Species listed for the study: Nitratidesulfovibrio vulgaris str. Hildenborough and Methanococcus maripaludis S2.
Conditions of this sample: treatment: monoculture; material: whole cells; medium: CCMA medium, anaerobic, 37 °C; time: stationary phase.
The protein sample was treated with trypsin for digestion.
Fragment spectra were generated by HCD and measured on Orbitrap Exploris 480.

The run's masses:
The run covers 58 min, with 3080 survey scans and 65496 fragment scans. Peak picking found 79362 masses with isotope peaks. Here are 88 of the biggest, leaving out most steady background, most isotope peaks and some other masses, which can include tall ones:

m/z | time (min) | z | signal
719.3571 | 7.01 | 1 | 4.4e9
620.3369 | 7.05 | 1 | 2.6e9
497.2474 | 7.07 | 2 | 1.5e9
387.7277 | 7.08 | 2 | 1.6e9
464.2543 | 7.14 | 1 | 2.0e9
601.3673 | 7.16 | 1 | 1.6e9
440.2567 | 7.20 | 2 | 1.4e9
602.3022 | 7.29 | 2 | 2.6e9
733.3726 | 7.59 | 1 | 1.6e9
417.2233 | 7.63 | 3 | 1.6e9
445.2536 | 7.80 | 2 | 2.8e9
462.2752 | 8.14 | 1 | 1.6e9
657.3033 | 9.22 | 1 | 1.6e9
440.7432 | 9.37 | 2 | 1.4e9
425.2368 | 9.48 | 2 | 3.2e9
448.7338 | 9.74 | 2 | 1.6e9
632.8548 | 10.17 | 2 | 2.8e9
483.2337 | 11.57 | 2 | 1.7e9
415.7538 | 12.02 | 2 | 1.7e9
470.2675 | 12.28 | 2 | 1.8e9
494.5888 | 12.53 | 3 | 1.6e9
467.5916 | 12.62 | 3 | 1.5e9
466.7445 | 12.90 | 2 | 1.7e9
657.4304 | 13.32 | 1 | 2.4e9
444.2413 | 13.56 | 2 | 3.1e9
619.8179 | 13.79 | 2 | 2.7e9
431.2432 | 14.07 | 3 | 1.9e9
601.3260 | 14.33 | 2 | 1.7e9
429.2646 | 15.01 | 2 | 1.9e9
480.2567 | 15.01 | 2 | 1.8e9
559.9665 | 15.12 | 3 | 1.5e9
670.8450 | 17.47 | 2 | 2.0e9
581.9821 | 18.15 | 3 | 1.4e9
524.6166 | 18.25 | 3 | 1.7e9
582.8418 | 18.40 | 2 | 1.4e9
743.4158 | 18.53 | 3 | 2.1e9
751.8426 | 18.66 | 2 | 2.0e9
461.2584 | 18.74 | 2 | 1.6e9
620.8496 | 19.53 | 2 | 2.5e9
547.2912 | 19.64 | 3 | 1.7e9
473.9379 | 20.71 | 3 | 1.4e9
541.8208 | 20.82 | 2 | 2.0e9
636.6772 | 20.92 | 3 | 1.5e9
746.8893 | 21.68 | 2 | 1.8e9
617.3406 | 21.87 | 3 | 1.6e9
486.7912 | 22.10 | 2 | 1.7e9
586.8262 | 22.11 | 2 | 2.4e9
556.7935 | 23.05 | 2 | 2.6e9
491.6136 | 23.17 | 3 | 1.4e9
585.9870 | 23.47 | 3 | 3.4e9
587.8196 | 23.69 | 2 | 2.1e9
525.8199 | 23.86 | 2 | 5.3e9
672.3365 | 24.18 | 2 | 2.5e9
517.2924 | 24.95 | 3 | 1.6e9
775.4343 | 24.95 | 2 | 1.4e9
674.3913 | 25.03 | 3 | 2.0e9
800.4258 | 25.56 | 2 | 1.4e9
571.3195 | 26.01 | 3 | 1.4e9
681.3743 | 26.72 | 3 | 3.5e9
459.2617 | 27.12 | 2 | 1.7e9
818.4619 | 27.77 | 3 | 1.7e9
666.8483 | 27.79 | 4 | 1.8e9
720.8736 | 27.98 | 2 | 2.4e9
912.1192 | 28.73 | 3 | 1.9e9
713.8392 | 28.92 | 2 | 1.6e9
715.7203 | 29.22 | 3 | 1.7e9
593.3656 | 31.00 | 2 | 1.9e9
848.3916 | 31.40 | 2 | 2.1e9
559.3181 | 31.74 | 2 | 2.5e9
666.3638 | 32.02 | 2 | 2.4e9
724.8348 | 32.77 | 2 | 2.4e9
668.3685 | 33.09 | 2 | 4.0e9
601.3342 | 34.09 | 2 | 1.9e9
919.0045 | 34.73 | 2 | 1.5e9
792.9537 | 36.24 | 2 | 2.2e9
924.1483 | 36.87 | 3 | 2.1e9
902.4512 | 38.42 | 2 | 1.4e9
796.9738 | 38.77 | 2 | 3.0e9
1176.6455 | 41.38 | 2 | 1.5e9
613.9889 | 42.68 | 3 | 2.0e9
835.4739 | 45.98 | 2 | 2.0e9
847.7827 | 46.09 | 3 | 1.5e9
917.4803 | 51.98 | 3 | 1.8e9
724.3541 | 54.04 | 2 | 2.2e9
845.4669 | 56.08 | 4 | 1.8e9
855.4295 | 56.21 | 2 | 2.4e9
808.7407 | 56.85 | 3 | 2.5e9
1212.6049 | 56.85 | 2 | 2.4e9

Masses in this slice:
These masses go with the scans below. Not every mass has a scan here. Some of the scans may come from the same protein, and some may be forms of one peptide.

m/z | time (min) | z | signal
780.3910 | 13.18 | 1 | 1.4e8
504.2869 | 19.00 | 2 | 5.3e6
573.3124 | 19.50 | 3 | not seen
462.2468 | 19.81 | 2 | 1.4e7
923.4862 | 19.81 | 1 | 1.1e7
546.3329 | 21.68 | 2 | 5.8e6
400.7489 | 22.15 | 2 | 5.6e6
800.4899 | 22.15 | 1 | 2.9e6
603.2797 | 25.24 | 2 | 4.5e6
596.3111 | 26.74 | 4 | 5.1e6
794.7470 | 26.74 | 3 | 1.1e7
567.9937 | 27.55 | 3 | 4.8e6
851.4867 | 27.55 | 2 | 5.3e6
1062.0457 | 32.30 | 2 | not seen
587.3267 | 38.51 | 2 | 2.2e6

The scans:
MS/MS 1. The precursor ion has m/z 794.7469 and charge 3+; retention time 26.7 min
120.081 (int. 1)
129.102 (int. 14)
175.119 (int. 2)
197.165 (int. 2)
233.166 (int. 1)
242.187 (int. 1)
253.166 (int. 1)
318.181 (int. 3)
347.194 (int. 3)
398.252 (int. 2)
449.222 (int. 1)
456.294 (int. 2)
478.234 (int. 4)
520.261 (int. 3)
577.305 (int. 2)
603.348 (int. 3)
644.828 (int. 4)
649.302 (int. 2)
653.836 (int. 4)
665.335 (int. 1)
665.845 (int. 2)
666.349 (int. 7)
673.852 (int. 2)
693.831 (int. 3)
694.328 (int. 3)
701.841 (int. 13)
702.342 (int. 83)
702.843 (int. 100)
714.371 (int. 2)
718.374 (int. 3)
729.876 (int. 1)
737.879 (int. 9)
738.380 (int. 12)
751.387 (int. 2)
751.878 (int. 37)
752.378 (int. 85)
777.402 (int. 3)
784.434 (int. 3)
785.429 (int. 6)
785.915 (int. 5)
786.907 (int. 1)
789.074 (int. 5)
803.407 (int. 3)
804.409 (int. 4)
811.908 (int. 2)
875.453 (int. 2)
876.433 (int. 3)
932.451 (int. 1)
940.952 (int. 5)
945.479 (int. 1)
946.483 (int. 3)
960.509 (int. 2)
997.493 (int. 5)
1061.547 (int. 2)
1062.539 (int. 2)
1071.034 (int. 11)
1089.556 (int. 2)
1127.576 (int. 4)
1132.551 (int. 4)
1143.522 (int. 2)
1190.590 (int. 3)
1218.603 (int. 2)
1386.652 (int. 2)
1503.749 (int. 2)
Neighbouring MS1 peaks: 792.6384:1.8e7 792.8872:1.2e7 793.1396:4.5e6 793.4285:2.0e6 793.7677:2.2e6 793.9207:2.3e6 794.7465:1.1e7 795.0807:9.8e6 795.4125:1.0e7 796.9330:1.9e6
Identified fragments: y(1) +R (175.119), y(5) (603.348), y(6) +D (718.374), y(8) +NK (960.509), y(9) +E (1089.556), y(10) +E (1218.603), y(11)++ +K (673.852), y(12)++ +E (738.380), y(13)++ +F (811.908), y(14)++ +E (876.433), y(16)++ +IE (997.493), y(17)++ +F (1071.034), y(18)++ +L (1127.576), b(2) +KL (242.187), y(11)-NH3++ (665.335), b(15)-NH3++ (932.451), precursor-NH3+++ (789.074), imm(F) (120.081)
Peptide candidates:
* KLFIEEFEKEENKDTEVVR, tentative, 50%
* KLFLEEFEKEENKDTEVVR, tentative, 50%

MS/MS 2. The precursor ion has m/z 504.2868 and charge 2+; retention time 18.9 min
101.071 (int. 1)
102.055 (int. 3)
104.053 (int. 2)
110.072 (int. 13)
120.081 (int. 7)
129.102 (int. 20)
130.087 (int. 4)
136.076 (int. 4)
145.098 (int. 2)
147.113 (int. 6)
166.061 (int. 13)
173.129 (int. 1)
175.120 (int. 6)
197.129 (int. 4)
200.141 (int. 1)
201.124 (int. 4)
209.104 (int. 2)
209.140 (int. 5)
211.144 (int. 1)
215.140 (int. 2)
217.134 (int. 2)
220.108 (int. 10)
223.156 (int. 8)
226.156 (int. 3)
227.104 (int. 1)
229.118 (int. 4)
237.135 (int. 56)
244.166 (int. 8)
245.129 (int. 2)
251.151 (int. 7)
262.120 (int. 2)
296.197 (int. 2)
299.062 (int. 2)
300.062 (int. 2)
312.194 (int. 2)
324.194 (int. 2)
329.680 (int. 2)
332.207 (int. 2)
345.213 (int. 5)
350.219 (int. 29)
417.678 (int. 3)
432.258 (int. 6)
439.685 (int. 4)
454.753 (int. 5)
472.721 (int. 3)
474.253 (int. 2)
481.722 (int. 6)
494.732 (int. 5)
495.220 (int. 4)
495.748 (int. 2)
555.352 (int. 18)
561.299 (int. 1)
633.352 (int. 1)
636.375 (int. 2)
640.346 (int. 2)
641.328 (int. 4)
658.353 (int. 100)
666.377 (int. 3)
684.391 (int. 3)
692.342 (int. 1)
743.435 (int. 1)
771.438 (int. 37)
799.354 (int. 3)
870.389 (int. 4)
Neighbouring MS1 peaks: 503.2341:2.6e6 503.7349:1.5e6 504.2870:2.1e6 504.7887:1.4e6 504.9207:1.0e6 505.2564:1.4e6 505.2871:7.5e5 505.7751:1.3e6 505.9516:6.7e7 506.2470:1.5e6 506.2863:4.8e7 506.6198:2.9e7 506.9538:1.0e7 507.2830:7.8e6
Identified fragments: y(1) +R (175.120), y(4) +IGS (432.258), y(5) +E (561.299), y(6) +P (658.353), y(6)++ (329.680), y(7) +I (771.438), y(8)++ +H (454.753), b(2) +VH (237.135), b(3) +I (350.219), y(6)-H2O (640.346), y(6)-NH3 (641.328), b(3)-H2O (332.207), a(2) (209.140), int. IP (211.144), int. HI-CO (223.156), int. PE (227.104), int. HI (251.151), imm(E) (102.055), imm(H) (110.072)
Peptide candidates:
* VHIPEIGSR, firm, 99%

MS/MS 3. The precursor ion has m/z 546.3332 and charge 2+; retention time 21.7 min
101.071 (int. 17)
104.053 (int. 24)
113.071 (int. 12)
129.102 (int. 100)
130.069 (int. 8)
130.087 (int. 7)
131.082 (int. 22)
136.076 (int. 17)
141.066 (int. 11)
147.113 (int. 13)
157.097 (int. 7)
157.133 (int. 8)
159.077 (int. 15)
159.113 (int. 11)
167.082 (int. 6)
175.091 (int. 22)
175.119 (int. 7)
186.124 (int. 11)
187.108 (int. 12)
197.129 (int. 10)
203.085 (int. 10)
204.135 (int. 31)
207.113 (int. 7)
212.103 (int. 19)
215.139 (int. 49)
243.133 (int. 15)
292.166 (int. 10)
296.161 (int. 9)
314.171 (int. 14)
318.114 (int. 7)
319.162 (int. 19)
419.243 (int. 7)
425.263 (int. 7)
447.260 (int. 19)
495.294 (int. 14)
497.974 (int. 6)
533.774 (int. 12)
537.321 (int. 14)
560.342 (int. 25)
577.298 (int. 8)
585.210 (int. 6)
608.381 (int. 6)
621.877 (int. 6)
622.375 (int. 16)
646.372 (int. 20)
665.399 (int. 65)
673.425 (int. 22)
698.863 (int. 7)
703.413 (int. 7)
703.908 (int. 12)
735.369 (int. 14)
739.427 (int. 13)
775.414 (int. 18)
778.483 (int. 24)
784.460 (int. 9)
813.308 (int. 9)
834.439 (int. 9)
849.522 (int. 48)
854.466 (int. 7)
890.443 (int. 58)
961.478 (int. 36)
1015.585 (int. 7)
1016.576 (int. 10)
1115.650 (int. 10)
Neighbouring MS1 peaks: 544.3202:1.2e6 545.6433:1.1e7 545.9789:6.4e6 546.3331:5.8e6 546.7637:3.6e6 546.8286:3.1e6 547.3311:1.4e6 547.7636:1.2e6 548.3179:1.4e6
Identified fragments: y(1) +K (147.113), y(4) +GKY (495.294), y(5) +L (608.381), y(6) +G (665.399), y(7) +I (778.483), y(8) +A (849.522), y(8)++ (425.263), b(2) +EI (243.133), b(3) +A (314.171), y(1)-H2O (129.102), y(1)-NH3 (130.087), y(2)-H2O (292.166), b(3)-H2O (296.161), a(2) (215.139), precursor-H2O++ (537.321), imm(Y) (136.076)
Peptide candidates:
* EIAIGLGKYK, good, 90%

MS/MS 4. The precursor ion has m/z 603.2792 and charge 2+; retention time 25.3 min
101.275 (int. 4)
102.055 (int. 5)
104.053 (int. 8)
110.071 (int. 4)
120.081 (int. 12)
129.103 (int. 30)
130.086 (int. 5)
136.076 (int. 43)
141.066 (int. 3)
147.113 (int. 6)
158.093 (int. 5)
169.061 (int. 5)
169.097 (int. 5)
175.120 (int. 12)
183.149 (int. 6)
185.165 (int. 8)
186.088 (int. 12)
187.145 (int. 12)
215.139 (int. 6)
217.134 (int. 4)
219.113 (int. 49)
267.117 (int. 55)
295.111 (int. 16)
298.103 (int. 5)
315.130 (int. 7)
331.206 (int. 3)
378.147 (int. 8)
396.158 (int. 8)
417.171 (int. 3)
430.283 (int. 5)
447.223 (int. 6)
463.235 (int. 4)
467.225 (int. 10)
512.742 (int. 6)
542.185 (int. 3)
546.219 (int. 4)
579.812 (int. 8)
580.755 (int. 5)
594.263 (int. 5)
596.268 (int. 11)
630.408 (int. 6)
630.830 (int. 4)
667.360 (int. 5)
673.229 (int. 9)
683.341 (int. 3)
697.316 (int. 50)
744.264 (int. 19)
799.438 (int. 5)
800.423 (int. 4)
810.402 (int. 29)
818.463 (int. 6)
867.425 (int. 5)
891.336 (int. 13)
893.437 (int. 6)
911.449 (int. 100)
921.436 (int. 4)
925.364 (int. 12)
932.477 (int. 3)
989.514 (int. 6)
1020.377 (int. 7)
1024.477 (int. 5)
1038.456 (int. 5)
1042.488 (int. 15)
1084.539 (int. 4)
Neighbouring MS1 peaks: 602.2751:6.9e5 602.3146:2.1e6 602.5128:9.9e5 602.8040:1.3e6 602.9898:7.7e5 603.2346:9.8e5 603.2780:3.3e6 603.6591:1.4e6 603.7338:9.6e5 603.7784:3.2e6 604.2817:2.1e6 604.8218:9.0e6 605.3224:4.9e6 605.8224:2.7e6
Identified fragments: y(1) +R (175.120), y(3) +YE (467.225), y(4) +E (596.268), y(5) +T (697.316), y(6) +L (810.402), y(7) +T (911.449), y(8) +M (1042.488), b(2) +YM (295.111), b(3) +T (396.158), y(1)-NH3 (158.093), y(7)-H2O (893.437), y(7)-H2O++ (447.223), y(8)-H2O (1024.477), y(8)-H2O++ (512.742), b(3)-H2O (378.147), a(2) (267.117), int. TL-CO (187.145), int. TL (215.139), imm(E) (102.055), imm(M) (104.053), imm(Y) (136.076)
Peptide candidates:
* YMTLTEYER, firm, 99%

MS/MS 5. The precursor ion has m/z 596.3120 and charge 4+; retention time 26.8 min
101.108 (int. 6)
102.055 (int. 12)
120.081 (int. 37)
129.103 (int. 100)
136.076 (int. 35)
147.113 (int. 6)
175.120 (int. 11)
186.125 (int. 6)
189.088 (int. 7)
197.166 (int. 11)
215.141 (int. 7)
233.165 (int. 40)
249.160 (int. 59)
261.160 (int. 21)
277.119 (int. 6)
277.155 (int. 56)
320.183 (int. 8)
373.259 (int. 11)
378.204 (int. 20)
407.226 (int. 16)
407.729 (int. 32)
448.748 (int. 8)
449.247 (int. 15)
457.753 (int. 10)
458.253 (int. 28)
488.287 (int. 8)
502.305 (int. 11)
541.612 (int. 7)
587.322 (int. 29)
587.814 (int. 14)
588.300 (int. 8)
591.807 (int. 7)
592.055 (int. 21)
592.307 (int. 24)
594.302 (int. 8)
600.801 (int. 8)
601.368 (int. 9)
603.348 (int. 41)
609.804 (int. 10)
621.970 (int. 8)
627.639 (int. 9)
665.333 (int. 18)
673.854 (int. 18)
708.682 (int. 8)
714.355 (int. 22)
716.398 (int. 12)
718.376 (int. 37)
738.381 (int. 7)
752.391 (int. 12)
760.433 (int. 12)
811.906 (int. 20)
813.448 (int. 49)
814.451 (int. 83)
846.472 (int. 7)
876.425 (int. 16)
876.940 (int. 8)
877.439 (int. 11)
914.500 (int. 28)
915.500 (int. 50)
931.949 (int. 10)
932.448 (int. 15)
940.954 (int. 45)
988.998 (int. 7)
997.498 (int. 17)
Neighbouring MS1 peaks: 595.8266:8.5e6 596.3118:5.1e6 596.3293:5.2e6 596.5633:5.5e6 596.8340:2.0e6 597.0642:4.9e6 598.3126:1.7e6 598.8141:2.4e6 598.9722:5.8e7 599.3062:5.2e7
Identified fragments: y(1) +R (175.120), y(3) +VV (373.259), y(4) +E (502.305), y(5) +T (603.348), y(6) +D (718.376), y(7) +K (846.472), y(10)++ +EEN (609.804), y(11)++ +K (673.854), y(12)++ +E (738.381), y(13)++ +F (811.906), y(13)+++ (541.612), y(14)++ +E (876.425), y(16)++ +IE (997.498), y(16)+++ (665.333), y(17)+++ +F (714.355), b(6) (760.433), b(15)++ (940.954), b(15)+++ (627.639), y(10)-H2O++ (600.801), y(16)-NH3++ (988.998), b(3)-H2O++ (186.125), b(15)-H2O++ (931.949), b(15)-NH3++ (932.448), a(1) (101.108), precursor-H2O++++ (591.807), precursor-NH3++++ (592.055), imm(E) (102.055), imm(F) (120.081), precursor-NH3++++ 13C (592.307)
Peptide candidates:
* KLFIEEFEKEENKDTEVVR, tentative, 50%
* KLFLEEFEKEENKDTEVVR, tentative, 50%
Probable second peptide in the scan: YLTPDLGGNLK [z=2] - y(1) (147.113), b(2) (277.155), b(3) (378.204), y(5) (488.287), y(6) (601.368), y(7) (716.398), y(8) (813.448), y(9) (914.500)

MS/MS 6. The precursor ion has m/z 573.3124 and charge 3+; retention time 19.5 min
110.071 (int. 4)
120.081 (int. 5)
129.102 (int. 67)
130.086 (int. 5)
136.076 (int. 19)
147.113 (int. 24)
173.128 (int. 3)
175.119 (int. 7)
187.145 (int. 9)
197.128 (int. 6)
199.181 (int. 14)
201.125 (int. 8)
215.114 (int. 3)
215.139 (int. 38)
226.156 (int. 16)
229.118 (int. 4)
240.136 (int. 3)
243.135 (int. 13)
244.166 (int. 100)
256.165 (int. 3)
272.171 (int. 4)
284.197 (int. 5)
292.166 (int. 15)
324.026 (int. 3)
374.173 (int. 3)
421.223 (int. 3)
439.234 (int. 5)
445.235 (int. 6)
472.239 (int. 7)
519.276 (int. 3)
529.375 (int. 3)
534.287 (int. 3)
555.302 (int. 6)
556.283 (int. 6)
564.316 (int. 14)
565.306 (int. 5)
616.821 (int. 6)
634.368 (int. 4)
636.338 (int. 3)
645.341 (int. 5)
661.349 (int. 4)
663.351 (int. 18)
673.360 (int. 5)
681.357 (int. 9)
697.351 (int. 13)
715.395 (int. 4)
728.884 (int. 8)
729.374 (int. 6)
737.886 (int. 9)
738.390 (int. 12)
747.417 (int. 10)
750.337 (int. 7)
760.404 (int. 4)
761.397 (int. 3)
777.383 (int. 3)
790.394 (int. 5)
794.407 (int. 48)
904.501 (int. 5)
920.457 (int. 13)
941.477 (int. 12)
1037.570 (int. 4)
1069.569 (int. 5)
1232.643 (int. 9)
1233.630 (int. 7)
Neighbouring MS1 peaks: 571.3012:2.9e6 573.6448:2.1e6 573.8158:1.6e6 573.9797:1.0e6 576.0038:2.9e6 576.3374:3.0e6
Identified fragments: y(1) +K (147.113), y(2) +P (244.166), y(6) (715.395), y(9) +PPQ (1037.570), y(9)++ (519.276), y(12)++ +YKF (738.390), b(2) +EI (243.135), b(4) +YK (534.287), b(5) +F (681.357), b(12)++ (737.886), y(1)-H2O (129.102), y(1)-NH3 (130.086), y(2)-H2O (226.156), b(5)-H2O (663.351), b(6)-H2O (760.404), b(6)-NH3 (761.397), b(12)-H2O++ (728.884), b(12)-NH3++ (729.374), a(2) (215.139), int. DL-CO (201.125), int. DL (229.118), int. YK (292.166), int. YKF (439.234), int. KDLD (472.239), int. PQKDLD (697.351), imm(F) (120.081), imm(Y) (136.076)
Peptide candidates:
* EIYKFPPQKDLDPK, tentative, 45%
* ELYKFPPQKDLDPK, tentative, 45%

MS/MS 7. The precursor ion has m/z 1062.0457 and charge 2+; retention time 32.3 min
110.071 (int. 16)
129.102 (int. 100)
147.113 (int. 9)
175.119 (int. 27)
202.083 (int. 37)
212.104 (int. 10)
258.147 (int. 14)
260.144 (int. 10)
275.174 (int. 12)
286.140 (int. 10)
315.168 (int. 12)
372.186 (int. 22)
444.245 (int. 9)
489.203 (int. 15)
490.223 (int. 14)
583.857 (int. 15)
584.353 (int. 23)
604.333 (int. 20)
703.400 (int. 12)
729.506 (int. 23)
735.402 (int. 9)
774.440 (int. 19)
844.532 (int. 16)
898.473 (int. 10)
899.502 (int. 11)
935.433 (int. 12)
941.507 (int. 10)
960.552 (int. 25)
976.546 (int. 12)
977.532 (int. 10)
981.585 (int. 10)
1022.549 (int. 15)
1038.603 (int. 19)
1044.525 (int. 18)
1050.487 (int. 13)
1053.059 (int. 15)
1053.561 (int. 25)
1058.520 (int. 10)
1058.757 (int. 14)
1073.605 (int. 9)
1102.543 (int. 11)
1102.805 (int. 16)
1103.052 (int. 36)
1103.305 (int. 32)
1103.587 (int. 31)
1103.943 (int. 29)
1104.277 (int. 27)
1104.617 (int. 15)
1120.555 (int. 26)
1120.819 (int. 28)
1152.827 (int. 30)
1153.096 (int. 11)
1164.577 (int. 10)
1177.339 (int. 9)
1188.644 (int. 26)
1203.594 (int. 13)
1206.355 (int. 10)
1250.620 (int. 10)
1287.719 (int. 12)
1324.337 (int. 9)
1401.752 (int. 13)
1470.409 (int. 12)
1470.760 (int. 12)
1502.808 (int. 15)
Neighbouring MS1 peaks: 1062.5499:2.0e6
Identified fragments: y(1) +K (147.113), y(2) +Q (275.174), y(5) +SEL (604.333), y(6) +V (703.400), y(7) +A (774.440), y(9) +SV (960.552), y(10) +I (1073.605), y(11) +D (1188.644), y(12) +V (1287.719), y(13) +N (1401.752), y(14) +T (1502.808), b(2) +MK (260.144), b(8) (935.433), y(1)-H2O (129.102), y(2)-NH3 (258.147)
Peptide candidates:
* MKTEMTNVDISVAVSELQK, firm, 99%

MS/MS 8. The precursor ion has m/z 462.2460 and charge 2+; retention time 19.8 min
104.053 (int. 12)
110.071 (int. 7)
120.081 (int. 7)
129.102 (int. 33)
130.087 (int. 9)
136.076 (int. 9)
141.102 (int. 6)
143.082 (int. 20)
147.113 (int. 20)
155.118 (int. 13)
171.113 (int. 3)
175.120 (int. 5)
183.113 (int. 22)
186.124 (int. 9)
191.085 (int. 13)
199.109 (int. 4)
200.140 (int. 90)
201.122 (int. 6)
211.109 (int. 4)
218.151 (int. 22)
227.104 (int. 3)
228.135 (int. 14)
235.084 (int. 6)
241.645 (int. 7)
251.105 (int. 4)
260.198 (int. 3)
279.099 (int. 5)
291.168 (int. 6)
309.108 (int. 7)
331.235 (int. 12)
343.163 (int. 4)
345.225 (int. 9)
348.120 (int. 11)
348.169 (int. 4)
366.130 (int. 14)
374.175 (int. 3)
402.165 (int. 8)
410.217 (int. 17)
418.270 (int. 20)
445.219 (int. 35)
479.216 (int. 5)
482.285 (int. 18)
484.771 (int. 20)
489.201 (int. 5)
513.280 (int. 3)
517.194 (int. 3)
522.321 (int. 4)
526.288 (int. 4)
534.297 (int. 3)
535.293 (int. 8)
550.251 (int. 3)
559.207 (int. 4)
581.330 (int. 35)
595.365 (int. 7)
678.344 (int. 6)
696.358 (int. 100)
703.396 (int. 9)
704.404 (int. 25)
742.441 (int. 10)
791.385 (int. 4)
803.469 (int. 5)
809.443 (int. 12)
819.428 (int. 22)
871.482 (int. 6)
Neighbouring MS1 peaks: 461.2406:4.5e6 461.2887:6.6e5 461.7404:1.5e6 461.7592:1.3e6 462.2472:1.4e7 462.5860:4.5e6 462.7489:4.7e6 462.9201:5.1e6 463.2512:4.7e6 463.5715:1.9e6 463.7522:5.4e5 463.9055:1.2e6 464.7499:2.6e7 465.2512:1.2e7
Identified fragments: y(1) +K (147.113), y(2) +A (218.151), y(3) +L (331.235), y(4) +S (418.270), y(5) +Y (581.330), y(5)++ (291.168), y(6) +D (696.358), y(7) +L (809.443), b(2) +NL (228.135), b(3) +D (343.163), y(1)-H2O (129.102), y(1)-NH3 (130.087), y(2)-NH3 (201.122), y(6)-H2O (678.344), b(2)-NH3 (211.109), b(4)-NH3 (489.201), a(2) (200.140), int. YS (251.105), int. DY (279.099), int. DYS-H2O (348.120), int. DYS (366.130), int. LDYS (479.216), imm(Y) (136.076)
Peptide candidates:
* NLDYSLAK, firm, 99%
Probable second peptide in the scan: MGKTPEFIHGLR [z=3] - y(1) (175.120), y(3) (345.225), y(4) (482.285), y(5) (595.365), y(6) (742.441), y(7) (871.482)

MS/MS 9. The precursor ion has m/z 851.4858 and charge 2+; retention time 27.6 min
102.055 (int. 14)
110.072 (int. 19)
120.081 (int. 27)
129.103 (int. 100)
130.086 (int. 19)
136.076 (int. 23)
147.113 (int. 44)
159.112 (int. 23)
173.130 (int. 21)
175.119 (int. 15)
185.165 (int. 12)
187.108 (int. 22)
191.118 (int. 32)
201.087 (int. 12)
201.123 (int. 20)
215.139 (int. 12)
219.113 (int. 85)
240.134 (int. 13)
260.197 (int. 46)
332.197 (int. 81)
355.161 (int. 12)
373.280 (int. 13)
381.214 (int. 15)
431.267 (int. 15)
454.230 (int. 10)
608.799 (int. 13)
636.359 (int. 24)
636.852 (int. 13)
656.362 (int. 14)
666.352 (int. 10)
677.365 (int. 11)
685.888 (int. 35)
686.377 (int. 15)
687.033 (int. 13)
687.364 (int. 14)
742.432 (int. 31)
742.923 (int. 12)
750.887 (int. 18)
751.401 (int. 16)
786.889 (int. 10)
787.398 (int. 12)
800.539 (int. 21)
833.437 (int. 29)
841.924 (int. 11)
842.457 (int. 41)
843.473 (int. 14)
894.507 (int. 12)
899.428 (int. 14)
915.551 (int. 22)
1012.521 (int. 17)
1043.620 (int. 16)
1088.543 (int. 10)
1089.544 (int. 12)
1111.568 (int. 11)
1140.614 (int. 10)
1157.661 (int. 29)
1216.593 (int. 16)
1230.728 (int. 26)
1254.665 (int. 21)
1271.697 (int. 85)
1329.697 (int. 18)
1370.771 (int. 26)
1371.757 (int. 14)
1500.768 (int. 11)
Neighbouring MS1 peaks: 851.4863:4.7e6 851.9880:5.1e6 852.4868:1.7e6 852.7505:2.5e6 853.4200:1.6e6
Identified fragments: y(1) +K (147.113), y(2) +L (260.197), y(3) +I (373.280), y(7) (800.539), y(8) +D (915.551), y(9) +Q (1043.620), y(10) +N (1157.661), y(11) +N (1271.697), y(11)++ (636.359), y(12) +V (1370.771), y(12)++ (685.888), y(13)++ +L (742.432), b(2) +AF (219.113), b(3) +L (332.197), b(4) +V (431.267), b(7) +NNQ (787.398), b(11) (1216.593), b(11)++ (608.799), b(12) +L (1329.697), y(1)-H2O (129.103), y(1)-NH3 (130.086), y(10)-NH3 (1140.614), y(11)-NH3 (1254.665), y(12)-NH3++ (677.365), a(2) (191.118), imm(E) (102.055), imm(F) (120.081)
Peptide candidates:
* AFLVNNQDGKELILK, firm, 99%

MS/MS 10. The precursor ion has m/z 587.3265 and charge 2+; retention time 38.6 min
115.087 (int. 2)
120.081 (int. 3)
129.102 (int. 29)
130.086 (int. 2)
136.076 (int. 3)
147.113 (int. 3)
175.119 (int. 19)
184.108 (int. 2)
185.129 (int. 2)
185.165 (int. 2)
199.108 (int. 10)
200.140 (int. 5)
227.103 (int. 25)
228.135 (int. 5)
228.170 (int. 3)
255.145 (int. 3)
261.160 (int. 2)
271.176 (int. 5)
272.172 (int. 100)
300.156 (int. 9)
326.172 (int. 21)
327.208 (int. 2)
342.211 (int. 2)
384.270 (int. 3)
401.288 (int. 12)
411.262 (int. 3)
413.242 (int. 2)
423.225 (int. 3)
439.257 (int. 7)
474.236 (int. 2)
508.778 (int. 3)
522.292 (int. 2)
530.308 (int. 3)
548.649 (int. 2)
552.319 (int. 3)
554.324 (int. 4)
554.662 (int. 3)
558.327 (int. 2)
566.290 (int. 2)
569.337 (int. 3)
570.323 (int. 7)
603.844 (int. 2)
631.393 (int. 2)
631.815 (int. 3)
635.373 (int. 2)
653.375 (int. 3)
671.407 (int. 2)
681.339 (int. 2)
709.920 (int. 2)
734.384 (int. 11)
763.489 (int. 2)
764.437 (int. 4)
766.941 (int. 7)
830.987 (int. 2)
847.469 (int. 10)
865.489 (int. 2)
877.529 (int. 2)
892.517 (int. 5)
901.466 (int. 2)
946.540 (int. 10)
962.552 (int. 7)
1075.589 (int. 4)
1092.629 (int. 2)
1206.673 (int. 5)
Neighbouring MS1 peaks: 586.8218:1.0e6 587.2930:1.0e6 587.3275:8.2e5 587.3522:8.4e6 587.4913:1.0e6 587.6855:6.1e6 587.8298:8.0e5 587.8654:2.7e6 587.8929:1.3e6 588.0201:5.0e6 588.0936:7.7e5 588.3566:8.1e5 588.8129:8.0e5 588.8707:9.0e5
Identified fragments: y(1) +R (175.119), y(3) +LL (401.288), y(5) +VM (631.393), y(7) +SF (865.489), y(8) +P (962.552), y(9)++ +P (530.308), y(2)-NH3 (271.176), a(2) (184.108), imm(F) (120.081)
Peptide candidates:
* NPPSFVMLLR, good, 90%

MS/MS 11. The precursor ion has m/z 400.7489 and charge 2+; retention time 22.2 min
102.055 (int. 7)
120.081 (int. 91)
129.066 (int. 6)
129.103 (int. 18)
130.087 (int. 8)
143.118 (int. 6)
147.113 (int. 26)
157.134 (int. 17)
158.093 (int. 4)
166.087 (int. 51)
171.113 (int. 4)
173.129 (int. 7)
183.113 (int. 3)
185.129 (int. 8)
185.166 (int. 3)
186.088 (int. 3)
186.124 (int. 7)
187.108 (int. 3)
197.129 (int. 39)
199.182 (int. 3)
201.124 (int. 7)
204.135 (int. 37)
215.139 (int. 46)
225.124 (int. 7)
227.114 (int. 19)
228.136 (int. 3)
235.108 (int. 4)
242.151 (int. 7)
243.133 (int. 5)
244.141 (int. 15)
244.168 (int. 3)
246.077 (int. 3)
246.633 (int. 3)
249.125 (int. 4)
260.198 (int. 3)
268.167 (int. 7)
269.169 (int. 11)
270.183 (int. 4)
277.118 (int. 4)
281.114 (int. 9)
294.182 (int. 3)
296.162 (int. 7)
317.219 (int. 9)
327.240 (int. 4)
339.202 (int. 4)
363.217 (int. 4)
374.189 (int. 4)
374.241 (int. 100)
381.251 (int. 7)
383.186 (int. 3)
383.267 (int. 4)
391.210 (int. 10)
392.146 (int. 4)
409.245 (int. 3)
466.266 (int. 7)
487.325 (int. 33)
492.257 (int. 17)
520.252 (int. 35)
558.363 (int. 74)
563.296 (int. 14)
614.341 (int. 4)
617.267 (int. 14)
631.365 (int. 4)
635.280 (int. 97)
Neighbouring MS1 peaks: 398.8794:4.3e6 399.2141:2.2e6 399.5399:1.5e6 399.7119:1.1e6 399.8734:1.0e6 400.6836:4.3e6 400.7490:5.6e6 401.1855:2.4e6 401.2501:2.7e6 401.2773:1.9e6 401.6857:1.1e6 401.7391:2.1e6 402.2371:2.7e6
Compared with scan 3, this peptide measures about 291.17 Da lighter. Recurring here: scan 3's b(2) and y(1). Shifted by that mass: that scan's y(5) to 317.219 (y(3) here), y(6) to 374.241 (y(4) here), y(7) to 487.325 (y(5) here), y(8) to 558.363 (y(6) here).
Identified fragments: y(1) +K (147.113), y(2) +G (204.135), y(3) +L (317.219), y(4) +G (374.241), y(5) +I (487.325), y(5)++ (244.168), y(6) +A (558.363), b(2) +EI (243.133), y(1)-H2O (129.103), y(1)-NH3 (130.087), y(2)-H2O (186.124), y(2)-NH3 (187.108), b(2)-H2O (225.124), b(3)-H2O (296.162), b(4)-H2O (409.245), b(5)-H2O (466.266), a(1) (102.055), a(2) (215.139), int. GLG (228.136), int. AIG (242.151)
Peptide candidates:
* EIAIGLGK, firm, 99%

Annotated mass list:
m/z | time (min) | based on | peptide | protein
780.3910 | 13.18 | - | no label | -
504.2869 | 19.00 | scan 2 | VHIPEIGSR | rqcH
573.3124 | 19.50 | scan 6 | EIYKFPPQKDLDPK (I or L uncertain) | rqcH
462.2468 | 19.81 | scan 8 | NLDYSLAK | rqcH
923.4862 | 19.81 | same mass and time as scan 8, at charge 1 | NLDYSLAK | rqcH
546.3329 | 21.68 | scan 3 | EIAIGLGKYK | rqcH
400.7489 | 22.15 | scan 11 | EIAIGLGK | rqcH
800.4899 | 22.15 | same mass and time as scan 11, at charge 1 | EIAIGLGK | rqcH
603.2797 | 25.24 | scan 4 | YMTLTEYER | rqcH
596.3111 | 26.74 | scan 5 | KLFIEEFEKEENKDTEVVR (I or L uncertain) | rqcH
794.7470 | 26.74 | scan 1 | KLFIEEFEKEENKDTEVVR (I or L uncertain) | rqcH
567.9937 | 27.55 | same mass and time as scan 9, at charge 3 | AFLVNNQDGKELILK | rqcH
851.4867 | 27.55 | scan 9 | AFLVNNQDGKELILK | rqcH
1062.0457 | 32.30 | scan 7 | MKTEMTNVDISVAVSELQK | rqcH
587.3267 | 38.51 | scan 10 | NPPSFVMLLR | rqcH

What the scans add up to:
- Scans 1, 2, 3, 4, 5, 6, 7, 8, 9, 10 and 11: 10 peptides of Archaeal Rqc2 homolog aRqcH (rqcH, Q6LYG3). These scans cover residues 1-19, 28-70, 75-84 and 154-194 of its 680 residues.